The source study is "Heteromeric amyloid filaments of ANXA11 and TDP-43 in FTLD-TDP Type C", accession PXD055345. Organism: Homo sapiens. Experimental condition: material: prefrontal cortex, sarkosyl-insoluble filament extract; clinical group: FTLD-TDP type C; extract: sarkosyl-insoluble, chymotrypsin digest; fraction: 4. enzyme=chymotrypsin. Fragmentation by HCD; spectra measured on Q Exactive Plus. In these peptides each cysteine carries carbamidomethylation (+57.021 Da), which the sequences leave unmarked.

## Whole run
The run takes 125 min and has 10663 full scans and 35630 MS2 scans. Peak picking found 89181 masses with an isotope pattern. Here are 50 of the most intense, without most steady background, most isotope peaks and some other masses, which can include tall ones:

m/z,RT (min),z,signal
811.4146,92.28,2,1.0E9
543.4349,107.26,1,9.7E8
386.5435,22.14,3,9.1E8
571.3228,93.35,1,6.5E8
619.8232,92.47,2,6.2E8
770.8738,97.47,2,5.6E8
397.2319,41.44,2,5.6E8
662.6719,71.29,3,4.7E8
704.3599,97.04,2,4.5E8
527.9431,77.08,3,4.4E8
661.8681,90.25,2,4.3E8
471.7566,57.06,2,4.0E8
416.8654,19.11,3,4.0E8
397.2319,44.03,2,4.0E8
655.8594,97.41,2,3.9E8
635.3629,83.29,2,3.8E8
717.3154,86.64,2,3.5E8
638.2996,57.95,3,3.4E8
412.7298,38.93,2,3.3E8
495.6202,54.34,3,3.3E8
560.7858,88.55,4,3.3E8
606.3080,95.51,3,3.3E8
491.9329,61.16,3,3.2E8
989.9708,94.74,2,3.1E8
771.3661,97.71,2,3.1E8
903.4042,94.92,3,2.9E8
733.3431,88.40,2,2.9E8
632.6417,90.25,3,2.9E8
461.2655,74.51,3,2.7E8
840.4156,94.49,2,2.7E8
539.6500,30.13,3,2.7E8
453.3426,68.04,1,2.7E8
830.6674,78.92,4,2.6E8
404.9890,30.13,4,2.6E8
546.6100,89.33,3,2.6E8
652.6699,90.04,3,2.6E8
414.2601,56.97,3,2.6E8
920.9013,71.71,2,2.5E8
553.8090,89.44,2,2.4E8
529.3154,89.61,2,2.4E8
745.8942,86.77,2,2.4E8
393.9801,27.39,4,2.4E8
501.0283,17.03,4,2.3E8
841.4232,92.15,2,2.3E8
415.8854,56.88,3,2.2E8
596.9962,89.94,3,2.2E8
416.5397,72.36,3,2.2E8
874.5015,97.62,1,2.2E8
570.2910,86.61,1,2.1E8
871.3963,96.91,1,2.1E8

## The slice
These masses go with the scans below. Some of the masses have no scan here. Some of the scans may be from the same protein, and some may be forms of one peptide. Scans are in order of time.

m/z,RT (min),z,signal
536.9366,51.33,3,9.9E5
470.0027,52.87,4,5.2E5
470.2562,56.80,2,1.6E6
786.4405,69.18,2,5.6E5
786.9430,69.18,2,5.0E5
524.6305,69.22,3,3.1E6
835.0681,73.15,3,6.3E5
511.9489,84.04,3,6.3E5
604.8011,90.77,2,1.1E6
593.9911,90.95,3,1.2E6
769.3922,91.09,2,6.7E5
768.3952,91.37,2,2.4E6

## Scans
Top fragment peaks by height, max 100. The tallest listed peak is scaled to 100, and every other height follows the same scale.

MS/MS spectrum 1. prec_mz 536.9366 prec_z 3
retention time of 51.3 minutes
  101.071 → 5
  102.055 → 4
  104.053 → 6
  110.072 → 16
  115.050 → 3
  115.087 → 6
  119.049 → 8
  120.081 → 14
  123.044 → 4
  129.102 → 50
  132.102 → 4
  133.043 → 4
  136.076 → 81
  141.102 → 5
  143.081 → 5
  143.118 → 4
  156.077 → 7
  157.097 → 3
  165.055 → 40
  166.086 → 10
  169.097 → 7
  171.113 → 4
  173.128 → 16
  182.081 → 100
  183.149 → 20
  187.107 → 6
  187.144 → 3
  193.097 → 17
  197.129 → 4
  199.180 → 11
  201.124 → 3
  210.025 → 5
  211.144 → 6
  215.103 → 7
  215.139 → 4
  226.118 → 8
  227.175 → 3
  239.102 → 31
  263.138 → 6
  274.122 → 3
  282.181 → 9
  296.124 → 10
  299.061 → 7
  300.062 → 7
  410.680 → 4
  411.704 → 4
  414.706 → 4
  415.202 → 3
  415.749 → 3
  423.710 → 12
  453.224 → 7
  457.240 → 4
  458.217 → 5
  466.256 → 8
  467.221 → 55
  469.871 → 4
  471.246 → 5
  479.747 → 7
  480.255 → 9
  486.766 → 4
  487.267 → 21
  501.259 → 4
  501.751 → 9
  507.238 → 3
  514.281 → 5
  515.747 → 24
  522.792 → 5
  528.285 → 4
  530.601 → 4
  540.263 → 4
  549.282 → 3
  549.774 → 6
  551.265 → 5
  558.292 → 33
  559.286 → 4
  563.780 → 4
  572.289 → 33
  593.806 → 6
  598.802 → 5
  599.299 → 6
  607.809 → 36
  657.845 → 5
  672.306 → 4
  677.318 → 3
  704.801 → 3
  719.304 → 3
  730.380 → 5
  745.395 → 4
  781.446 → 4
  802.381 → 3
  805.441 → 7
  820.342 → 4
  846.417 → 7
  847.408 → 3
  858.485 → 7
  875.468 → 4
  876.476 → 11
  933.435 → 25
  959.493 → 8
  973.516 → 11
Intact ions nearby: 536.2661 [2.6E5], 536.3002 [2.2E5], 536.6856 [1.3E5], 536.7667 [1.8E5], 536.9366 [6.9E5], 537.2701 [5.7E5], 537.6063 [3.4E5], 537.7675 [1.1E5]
What each peak is:
182.081	y1 +Y
239.102	y2 +G
296.124	y3 +G
215.139	b2 +LT
540.263	b5 +GMH
677.318	b6 +H
933.435	b8 +QQ
467.221	b8(2+)
515.747	b9(2+) +P
572.289	b10(2+) +I
607.809	b11(2+) +A
197.129	b2-H2O
458.217	b8-H2O(2+)
507.238	b9-NH3(2+)
563.780	b10-NH3(2+)
598.802	b11-H2O(2+)
599.299	b11-NH3(2+)
187.144	a2
115.050	internal GG
129.102	internal VG-CO
143.118	internal AV-CO
157.097	internal VG
171.113	internal AV
183.149	internal PI-CO
211.144	internal PI
226.118	internal QP
282.181	internal PIA
101.071	immonium Q
104.053	immonium M
110.072	immonium H
136.076	immonium Y
ID: LTGMHHQQPIAVGGY - 0.99
From: [Pyruvate dehydrogenase [acetyl-transferring]]-phosphatase 1, mitochondrial (PDP1, Q9P0J1)

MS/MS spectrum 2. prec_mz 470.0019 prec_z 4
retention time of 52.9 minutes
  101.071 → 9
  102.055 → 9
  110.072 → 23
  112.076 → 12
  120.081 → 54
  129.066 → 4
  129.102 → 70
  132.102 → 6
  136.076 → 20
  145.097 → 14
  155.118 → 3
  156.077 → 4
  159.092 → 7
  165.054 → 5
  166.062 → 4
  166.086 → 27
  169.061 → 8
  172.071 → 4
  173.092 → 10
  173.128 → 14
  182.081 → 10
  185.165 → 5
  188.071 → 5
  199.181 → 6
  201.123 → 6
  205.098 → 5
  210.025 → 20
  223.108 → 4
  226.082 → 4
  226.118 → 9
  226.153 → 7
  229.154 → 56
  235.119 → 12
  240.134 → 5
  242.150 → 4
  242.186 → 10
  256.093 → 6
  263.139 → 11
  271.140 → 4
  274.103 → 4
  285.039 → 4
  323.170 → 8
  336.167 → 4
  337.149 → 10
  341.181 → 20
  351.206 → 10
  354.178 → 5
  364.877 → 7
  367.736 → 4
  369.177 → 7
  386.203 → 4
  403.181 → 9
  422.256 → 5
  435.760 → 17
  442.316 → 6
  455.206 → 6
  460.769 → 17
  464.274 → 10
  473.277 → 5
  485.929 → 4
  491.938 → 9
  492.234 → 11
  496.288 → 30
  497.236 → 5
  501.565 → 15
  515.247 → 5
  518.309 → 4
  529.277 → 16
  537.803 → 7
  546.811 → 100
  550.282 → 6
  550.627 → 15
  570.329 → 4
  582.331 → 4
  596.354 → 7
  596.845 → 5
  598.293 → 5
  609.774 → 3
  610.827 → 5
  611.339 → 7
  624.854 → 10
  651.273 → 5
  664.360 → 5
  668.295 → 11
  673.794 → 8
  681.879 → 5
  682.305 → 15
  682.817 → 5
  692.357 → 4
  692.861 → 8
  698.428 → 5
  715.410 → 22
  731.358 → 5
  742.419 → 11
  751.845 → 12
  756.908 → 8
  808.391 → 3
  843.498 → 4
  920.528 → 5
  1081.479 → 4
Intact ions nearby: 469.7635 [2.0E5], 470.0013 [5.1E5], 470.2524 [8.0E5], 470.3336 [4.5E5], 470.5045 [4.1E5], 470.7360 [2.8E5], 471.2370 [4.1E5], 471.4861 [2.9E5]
What each peak is:
166.086	y1 +F
223.108	y2 +G
351.206	y3 +K
367.736	y6(2+) +RVK
920.528	y8 +AD
460.769	y8(2+)
496.288	y9(2+) +A
546.811	y10(2+) +T
364.877	y10(3+)
596.354	y11(2+) +V
624.854	y12(2+) +G
681.879	y13(2+) +N
274.103	b3 +EGS
515.247	b5 +LQ
205.098	y2-H2O
537.803	y10-H2O(2+)
169.061	b2-H2O
256.093	b3-H2O
369.177	b4-H2O
497.236	b5-H2O
668.295	b7-H2O
102.055	a1
271.140	internal NGV
386.203	internal GSLQ
101.071	immonium Q
120.081	immonium F
ID: EGSLQNGVTAADRVKKGF - 0.99
From: Regulator of nonsense transcripts 1 (UPF1, Q92900)

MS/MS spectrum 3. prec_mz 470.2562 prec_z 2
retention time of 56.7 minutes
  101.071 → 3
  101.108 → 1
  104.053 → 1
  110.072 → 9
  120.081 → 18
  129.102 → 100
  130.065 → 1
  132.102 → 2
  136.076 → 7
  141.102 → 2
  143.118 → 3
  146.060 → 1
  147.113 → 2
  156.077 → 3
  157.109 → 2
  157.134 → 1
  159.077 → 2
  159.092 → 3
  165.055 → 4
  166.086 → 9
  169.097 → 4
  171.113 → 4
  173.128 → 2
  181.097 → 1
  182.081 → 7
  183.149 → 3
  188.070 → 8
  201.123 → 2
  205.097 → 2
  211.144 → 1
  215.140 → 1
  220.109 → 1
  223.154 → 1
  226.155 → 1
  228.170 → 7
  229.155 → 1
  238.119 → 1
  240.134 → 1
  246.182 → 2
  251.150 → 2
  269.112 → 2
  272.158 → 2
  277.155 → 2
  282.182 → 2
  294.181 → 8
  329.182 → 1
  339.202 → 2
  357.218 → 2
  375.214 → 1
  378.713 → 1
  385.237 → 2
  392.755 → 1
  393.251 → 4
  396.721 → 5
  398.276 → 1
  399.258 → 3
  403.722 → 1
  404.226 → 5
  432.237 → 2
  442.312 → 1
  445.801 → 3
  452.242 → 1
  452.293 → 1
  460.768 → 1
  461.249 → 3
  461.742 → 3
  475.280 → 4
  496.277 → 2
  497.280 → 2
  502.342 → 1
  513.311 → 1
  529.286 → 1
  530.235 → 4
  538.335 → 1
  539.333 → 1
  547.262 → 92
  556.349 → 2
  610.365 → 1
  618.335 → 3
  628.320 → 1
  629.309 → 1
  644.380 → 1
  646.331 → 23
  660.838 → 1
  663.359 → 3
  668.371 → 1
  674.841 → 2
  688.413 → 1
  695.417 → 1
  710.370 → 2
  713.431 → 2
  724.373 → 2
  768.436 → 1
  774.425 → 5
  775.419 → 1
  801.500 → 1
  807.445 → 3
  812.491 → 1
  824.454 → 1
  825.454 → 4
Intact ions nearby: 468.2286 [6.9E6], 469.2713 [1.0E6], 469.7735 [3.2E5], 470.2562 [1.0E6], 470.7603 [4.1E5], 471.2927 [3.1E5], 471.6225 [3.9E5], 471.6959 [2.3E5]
What each peak is:
166.086	y1 +F
294.181	y2 +K
393.251	y3 +V
375.214	b3 +RAF
432.237	b4 +G
547.262	b5 +D
646.331	b6 +V
774.425	b7 +K
277.155	y2-NH3
530.235	b5-NH3
628.320	b6-H2O
629.309	b6-NH3
378.713	b7-H2O(2+)
618.335	a6
461.249	precursor-H2O(2+)
461.742	precursor-NH3(2+)
101.108	immonium K
120.081	immonium F
ID: RAFGDVKF - 0.99
From: [Pyruvate dehydrogenase [acetyl-transferring]]-phosphatase 1, mitochondrial (PDP1, Q9P0J1)

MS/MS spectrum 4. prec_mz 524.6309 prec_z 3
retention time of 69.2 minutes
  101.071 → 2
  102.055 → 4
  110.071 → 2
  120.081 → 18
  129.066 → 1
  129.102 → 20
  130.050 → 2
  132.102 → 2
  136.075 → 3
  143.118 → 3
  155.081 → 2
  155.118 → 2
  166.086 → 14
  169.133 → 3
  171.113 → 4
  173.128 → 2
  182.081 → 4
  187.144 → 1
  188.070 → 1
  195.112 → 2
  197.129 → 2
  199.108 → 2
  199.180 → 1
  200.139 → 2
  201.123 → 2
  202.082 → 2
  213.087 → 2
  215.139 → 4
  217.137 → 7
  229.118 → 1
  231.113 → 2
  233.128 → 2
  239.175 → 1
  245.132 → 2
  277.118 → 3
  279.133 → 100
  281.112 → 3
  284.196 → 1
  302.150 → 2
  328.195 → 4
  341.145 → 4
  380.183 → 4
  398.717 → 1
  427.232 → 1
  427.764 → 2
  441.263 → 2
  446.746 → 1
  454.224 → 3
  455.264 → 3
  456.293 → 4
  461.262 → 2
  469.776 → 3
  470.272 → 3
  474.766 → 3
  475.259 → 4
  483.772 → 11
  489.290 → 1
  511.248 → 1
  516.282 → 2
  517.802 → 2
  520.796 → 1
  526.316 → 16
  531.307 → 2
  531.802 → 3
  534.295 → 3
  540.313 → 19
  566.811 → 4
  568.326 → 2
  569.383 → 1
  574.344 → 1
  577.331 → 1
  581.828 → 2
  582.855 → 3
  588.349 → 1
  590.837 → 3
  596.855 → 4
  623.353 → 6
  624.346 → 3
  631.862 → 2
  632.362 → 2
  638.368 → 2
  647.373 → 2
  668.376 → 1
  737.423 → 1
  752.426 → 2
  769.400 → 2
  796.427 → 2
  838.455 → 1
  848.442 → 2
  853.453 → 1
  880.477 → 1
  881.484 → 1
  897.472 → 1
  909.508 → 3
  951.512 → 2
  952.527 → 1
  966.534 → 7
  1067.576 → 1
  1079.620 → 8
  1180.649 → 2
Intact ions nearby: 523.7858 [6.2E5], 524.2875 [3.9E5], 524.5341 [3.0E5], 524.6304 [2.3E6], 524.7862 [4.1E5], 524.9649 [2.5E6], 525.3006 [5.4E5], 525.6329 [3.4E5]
What each peak is:
182.081	y1 +Y
279.133	y2 +P
380.183	y3 +T
200.139	b2 +KA
328.195	b4 +GA
456.293	b5 +K
668.376	b7 +PD
796.427	b8 +Q
398.717	b8(2+)
909.508	b9 +I
455.264	b9(2+)
966.534	b10 +G
483.772	b10(2+)
1079.620	b11 +I
540.313	b11(2+)
596.855	b12(2+) +I
647.373	b13(2+) +T
475.259	y4-H2O
120.081	b3-H2O(2+)
446.746	b9-NH3(2+)
474.766	b10-H2O(2+)
531.307	b11-H2O(2+)
531.802	b11-NH3(2+)
638.368	b13-H2O(2+)
129.066	internal AG
143.118	internal IG-CO
171.113	internal IG
187.144	internal IT-CO
197.129	internal IT-H2O
199.108	internal TP
213.087	internal PD
215.139	internal IT
284.196	internal IGI
341.145	internal PDQ
511.248	internal PDQIG
101.071	immonium Q
136.075	immonium Y
ID: KAGAKPDQIGIITPY - 0.99
From: Regulator of nonsense transcripts 1 (UPF1, Q92900)

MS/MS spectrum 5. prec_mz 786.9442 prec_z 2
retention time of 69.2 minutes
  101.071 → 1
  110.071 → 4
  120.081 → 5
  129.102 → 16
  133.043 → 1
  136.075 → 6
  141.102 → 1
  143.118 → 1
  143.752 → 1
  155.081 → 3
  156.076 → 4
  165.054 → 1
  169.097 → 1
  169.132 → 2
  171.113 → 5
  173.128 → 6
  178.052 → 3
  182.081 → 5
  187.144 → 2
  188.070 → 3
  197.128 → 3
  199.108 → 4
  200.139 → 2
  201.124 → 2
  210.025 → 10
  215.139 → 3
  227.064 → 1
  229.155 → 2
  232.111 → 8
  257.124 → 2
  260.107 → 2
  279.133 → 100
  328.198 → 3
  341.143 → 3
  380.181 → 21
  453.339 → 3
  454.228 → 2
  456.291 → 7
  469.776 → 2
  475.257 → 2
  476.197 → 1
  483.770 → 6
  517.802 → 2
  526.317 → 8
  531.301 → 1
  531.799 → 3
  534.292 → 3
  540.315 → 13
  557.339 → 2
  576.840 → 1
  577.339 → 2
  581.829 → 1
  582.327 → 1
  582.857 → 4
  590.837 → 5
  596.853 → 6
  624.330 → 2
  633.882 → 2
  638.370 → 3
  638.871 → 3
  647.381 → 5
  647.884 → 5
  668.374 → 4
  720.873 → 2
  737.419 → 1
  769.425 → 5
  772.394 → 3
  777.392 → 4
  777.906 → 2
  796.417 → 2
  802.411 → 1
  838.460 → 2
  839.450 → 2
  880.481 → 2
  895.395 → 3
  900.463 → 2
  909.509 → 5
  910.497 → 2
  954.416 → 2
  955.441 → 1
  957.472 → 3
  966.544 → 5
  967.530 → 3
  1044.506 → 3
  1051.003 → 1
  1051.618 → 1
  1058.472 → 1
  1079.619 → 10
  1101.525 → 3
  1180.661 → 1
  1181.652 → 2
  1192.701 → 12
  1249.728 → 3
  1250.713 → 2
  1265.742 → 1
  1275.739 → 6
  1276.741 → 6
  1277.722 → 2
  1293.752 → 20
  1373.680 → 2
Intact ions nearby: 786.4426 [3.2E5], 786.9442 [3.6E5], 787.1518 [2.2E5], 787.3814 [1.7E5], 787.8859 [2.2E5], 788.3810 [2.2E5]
What each peak is:
182.081	y1 +Y
279.133	y2 +P
380.181	y3 +T
200.139	b2 +KA
328.198	b4 +GA
456.291	b5 +K
668.374	b7 +PD
909.509	b9 +QI
966.544	b10 +G
483.770	b10(2+)
1079.619	b11 +I
540.315	b11(2+)
1192.701	b12 +I
596.853	b12(2+)
1293.752	b13 +T
647.381	b13(2+)
475.257	y4-H2O
531.301	b11-H2O(2+)
531.799	b11-NH3(2+)
1275.739	b13-H2O
638.370	b13-H2O(2+)
638.871	b13-NH3(2+)
1051.618	a11
143.118	internal IG-CO
171.113	internal IG
187.144	internal IT-CO
197.128	internal IT-H2O
199.108	internal TP
215.139	internal IT
341.143	internal PDQ
454.228	internal PDQI
624.330	internal PDQIGI
101.071	immonium Q
136.075	immonium Y
647.884	b13(2+) M+1
1276.741	b13-H2O M+1
ID: KAGAKPDQIGIITPY with an M+1 precursor - 0.99
From: Regulator of nonsense transcripts 1 (UPF1, Q92900)

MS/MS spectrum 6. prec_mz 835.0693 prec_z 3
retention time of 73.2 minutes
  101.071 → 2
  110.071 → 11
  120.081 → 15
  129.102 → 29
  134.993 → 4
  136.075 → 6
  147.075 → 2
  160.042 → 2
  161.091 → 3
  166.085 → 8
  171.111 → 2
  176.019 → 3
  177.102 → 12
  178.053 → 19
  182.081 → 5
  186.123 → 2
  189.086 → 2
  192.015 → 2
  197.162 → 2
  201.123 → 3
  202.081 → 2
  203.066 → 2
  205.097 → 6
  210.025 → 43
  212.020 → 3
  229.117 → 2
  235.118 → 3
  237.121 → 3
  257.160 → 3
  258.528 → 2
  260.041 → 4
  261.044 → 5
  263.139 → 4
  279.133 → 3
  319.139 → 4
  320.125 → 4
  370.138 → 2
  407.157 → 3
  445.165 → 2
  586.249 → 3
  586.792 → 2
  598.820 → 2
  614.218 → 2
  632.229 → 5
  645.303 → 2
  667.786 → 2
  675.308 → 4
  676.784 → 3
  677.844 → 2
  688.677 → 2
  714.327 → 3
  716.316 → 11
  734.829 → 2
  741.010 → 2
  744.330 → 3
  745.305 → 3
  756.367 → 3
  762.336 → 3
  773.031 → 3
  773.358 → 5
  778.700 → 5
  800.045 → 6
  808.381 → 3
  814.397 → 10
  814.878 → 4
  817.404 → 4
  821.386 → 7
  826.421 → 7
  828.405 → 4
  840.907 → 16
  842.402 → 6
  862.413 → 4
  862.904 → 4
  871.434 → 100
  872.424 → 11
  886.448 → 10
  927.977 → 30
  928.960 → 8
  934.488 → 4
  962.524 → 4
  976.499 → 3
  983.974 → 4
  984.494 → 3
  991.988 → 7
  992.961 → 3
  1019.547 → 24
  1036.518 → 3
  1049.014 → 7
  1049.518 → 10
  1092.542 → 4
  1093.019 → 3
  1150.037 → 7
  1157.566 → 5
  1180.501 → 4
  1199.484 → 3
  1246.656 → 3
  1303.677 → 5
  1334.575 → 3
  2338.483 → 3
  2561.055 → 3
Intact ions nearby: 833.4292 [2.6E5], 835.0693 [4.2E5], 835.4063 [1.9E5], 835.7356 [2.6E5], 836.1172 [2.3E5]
What each peak is:
934.488	y8
1049.518	y9 +D
871.434	y16(2+)
927.977	y17(2+) +L
991.988	y18(2+) +Q
1049.014	y19(2+) +N
1092.542	y20(2+) +S
1150.037	y21(2+) +D
205.097	b2 +GF
320.125	b3 +D
407.157	b4 +S
762.336	b7 +NQL
814.397	y15-NH3(2+)
632.229	b6-NH3
744.330	b7-H2O
745.305	b7-NH3
177.102	a2
445.165	internal DSNQ
101.071	immonium Q
120.081	immonium F
ID: GFDSNQLPANAPIEDRRSAATCL - 0.90
From: [Pyruvate dehydrogenase [acetyl-transferring]]-phosphatase 1, mitochondrial (PDP1, Q9P0J1)

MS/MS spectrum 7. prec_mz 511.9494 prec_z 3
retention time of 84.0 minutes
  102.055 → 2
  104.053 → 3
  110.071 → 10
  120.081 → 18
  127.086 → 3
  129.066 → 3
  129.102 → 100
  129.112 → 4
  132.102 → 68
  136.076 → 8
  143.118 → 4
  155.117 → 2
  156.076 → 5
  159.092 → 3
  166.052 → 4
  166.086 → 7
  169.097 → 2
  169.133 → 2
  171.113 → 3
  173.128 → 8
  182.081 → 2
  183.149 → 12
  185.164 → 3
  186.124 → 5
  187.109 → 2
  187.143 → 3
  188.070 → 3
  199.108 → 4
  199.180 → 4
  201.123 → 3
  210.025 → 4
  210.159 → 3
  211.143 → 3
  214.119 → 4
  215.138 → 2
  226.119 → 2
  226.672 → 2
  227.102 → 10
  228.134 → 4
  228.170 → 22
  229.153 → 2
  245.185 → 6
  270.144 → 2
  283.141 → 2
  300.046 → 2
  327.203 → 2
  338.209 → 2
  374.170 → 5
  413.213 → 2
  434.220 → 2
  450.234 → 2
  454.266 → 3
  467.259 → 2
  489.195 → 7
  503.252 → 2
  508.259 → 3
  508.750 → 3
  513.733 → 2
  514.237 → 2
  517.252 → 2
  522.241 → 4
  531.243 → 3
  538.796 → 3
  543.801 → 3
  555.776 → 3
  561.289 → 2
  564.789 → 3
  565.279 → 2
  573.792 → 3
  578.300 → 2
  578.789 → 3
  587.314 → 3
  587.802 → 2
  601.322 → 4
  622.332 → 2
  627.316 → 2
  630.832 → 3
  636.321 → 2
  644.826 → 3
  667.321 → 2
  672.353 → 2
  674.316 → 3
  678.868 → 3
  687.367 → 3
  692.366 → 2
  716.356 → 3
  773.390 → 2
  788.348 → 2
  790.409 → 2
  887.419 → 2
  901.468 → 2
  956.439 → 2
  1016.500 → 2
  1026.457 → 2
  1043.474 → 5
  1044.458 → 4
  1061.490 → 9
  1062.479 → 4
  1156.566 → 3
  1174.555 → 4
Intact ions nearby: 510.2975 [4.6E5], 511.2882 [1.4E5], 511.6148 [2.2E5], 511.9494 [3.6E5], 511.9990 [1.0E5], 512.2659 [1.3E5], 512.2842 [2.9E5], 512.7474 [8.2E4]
What each peak is:
132.102	y1 +L
245.185	y2 +I
228.170	b2 +KV
454.266	b4 +PE
716.356	b6 +FD
773.390	b7 +G
901.468	b8 +K
508.259	b9(2+) +N
601.322	b11(2+) +VS
644.826	b12(2+) +S
210.159	b2-H2O
211.143	b2-NH3
636.321	b12-NH3(2+)
692.366	b13-H2O(2+)
374.170	internal PEF
489.195	internal PEFD
674.316	internal PEFDGK
102.055	immonium E
120.081	immonium F
ID: KVPEFDGKNVSSIL with an M+1 precursor - 0.99
From: [Pyruvate dehydrogenase [acetyl-transferring]]-phosphatase 1, mitochondrial (PDP1, Q9P0J1)

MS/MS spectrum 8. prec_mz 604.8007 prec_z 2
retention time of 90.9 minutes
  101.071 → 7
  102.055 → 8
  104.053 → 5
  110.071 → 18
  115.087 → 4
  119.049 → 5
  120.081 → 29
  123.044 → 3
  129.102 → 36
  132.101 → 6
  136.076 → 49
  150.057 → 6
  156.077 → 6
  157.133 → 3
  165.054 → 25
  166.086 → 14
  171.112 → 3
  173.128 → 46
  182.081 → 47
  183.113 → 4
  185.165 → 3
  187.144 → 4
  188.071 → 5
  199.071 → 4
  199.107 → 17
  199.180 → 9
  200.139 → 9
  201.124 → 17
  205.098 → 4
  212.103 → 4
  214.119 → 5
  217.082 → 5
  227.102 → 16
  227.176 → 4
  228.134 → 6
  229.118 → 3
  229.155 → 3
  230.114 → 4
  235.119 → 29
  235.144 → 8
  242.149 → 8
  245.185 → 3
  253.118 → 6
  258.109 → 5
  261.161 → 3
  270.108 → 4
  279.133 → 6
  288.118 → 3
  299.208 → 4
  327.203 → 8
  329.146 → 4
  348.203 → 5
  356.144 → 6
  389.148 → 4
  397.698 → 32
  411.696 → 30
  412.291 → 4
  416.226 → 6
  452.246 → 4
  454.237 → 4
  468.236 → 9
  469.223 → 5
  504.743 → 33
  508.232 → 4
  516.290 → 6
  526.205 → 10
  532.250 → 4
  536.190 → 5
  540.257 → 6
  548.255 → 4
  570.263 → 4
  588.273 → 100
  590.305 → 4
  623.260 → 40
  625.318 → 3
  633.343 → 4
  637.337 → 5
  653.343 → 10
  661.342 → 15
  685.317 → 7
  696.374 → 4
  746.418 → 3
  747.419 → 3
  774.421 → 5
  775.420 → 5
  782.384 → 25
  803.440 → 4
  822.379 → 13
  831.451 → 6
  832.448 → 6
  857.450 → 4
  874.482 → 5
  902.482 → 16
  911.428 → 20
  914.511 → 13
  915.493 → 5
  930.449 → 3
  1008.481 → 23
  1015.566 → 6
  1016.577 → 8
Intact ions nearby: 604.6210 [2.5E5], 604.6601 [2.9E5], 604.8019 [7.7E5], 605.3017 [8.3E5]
What each peak is:
182.081	y1 +Y
469.223	y3 +RM
540.257	y4 +A
653.343	y5 +L
782.384	y6 +E
911.428	y7 +E
1008.481	y8 +P
504.743	y8(2+)
201.124	b2 +SL
183.113	b2-H2O
173.128	a2
356.144	internal PEE
102.055	immonium E
104.053	immonium M
136.076	immonium Y
ID: SLPEELARMY - 0.99
From: [Pyruvate dehydrogenase [acetyl-transferring]]-phosphatase 1, mitochondrial (PDP1, Q9P0J1)

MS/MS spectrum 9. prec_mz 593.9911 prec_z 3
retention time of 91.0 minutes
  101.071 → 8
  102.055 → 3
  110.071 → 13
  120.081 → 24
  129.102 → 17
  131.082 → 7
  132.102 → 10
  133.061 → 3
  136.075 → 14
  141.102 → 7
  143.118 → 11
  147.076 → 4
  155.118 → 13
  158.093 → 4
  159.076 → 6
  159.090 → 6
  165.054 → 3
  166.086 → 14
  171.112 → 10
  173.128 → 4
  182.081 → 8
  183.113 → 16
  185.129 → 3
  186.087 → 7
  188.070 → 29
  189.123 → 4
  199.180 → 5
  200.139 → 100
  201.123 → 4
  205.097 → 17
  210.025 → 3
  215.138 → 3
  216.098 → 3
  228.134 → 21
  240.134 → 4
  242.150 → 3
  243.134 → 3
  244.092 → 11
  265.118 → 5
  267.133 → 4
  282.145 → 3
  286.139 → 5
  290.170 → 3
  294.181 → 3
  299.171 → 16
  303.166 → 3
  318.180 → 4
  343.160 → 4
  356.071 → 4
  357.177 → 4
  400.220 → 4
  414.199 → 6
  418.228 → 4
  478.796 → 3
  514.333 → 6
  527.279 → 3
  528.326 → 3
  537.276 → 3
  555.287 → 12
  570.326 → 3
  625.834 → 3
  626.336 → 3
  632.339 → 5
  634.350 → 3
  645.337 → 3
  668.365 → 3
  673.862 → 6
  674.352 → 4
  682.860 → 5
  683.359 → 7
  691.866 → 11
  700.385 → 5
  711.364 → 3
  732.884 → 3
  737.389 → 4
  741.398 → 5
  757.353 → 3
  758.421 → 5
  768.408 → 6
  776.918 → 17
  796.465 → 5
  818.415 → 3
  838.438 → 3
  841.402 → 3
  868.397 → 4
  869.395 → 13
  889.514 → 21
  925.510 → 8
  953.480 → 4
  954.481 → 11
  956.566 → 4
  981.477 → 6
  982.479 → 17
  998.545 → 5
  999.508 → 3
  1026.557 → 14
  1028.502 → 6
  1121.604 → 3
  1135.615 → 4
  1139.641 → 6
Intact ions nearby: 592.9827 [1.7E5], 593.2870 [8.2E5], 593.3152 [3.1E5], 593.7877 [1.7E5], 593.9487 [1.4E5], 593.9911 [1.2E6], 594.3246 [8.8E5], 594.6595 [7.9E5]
What each peak is:
132.102	y1 +L
189.123	y2 +G
290.170	y3 +T
418.228	y4 +Q
555.287	y5 +H
668.365	y6 +I
796.465	y7 +K
925.510	y8 +E
1026.557	y9 +T
1139.641	y10 +L
570.326	y10(2+)
634.350	y11(2+) +Q
691.866	y12(2+) +D
741.398	y13(2+) +V
776.918	y14(2+) +A
228.134	b2 +NI
299.171	b3 +A
171.112	y2-H2O
400.220	y4-H2O
537.276	y5-H2O
625.834	y11-NH3(2+)
682.860	y12-H2O(2+)
683.359	y12-NH3(2+)
732.884	y13-NH3(2+)
768.408	y14-NH3(2+)
282.145	b3-NH3
200.139	a2
286.139	internal AVD
343.160	internal VDQ
357.177	internal DQL
414.199	internal AVDQ
101.071	immonium Q
102.055	immonium E
110.071	immonium H
626.336	y11-NH3(2+) M+1
ID: NIAVDQLTEKIHQTGL - 0.99
From: Regulator of nonsense transcripts 1 (UPF1, Q92900)

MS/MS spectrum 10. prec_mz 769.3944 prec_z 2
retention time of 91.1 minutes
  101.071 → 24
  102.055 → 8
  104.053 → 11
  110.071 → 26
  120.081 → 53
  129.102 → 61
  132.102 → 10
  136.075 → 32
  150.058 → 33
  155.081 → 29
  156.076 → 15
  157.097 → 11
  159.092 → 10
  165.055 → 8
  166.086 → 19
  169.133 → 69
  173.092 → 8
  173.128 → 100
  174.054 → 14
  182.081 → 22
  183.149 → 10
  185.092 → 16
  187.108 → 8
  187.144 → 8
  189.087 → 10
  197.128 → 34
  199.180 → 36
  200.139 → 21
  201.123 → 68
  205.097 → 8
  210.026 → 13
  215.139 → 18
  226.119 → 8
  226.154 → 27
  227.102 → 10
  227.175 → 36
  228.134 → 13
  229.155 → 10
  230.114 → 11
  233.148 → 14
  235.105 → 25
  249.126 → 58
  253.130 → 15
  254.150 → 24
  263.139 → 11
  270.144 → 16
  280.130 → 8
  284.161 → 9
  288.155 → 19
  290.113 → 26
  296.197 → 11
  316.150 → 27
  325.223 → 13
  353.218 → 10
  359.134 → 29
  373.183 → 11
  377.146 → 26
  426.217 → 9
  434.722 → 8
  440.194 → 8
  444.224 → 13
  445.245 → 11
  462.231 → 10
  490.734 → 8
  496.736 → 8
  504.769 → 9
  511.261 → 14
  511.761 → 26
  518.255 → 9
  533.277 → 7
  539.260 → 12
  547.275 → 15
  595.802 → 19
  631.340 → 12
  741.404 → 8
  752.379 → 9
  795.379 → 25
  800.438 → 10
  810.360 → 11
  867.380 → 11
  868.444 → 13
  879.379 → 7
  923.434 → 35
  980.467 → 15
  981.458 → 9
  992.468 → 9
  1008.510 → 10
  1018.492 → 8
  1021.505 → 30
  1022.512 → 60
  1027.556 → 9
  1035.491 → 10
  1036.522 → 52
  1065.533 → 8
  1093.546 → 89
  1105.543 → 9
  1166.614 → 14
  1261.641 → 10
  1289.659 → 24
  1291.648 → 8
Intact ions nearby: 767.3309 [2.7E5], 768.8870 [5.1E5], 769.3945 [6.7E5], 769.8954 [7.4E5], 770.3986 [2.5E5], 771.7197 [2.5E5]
What each peak is:
150.058	y1 +M
249.126	y2 +V
445.245	y4 +PV
227.175	b2 +IL
795.379	b7
923.434	b8 +Q
1036.522	b9 +L
1093.546	b10 +G
547.275	b10(2+)
595.802	b11(2+) +P
1289.659	b12 +V
199.180	a2
254.150	internal GPV
296.197	internal PVV
353.218	internal GPVV
101.071	immonium Q
104.053	immonium M
110.071	immonium H
ID: ILVGDHCQLGPVVM - 0.99
From: Regulator of nonsense transcripts 1 (UPF1, Q92900)

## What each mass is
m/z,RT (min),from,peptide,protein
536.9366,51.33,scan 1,LTGMHHQQPIAVGGY,PDP1
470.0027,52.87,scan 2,EGSLQNGVTAADRVKKGF,UPF1
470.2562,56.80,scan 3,RAFGDVKF,PDP1
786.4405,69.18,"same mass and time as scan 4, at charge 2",KAGAKPDQIGIITPY,UPF1
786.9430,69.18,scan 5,KAGAKPDQIGIITPY with an M+1 precursor,UPF1
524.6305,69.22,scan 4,KAGAKPDQIGIITPY,UPF1
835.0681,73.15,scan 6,GFDSNQLPANAPIEDRRSAATCL,PDP1
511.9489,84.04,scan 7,KVPEFDGKNVSSIL with an M+1 precursor,PDP1
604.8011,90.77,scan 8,SLPEELARMY,PDP1
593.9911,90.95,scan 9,NIAVDQLTEKIHQTGL,UPF1
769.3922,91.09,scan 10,ILVGDHCQLGPVVM,UPF1
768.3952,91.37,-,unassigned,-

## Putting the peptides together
- Scans 1, 3, 6, 7 and 8: 5 peptides of [Pyruvate dehydrogenase [acetyl-transferring]]-phosphatase 1, mitochondrial (PDP1, Q9P0J1). These scans cover residues 97-133, 351-358, 437-451 and 505-514 of its 537 residues.
- Scans 2, 4, 5, 9 and 10: 4 peptides of Regulator of nonsense transcripts 1 (UPF1, Q92900). These scans cover residues 535-550, 669-682, 729-746 and 793-807 of its 1129 residues.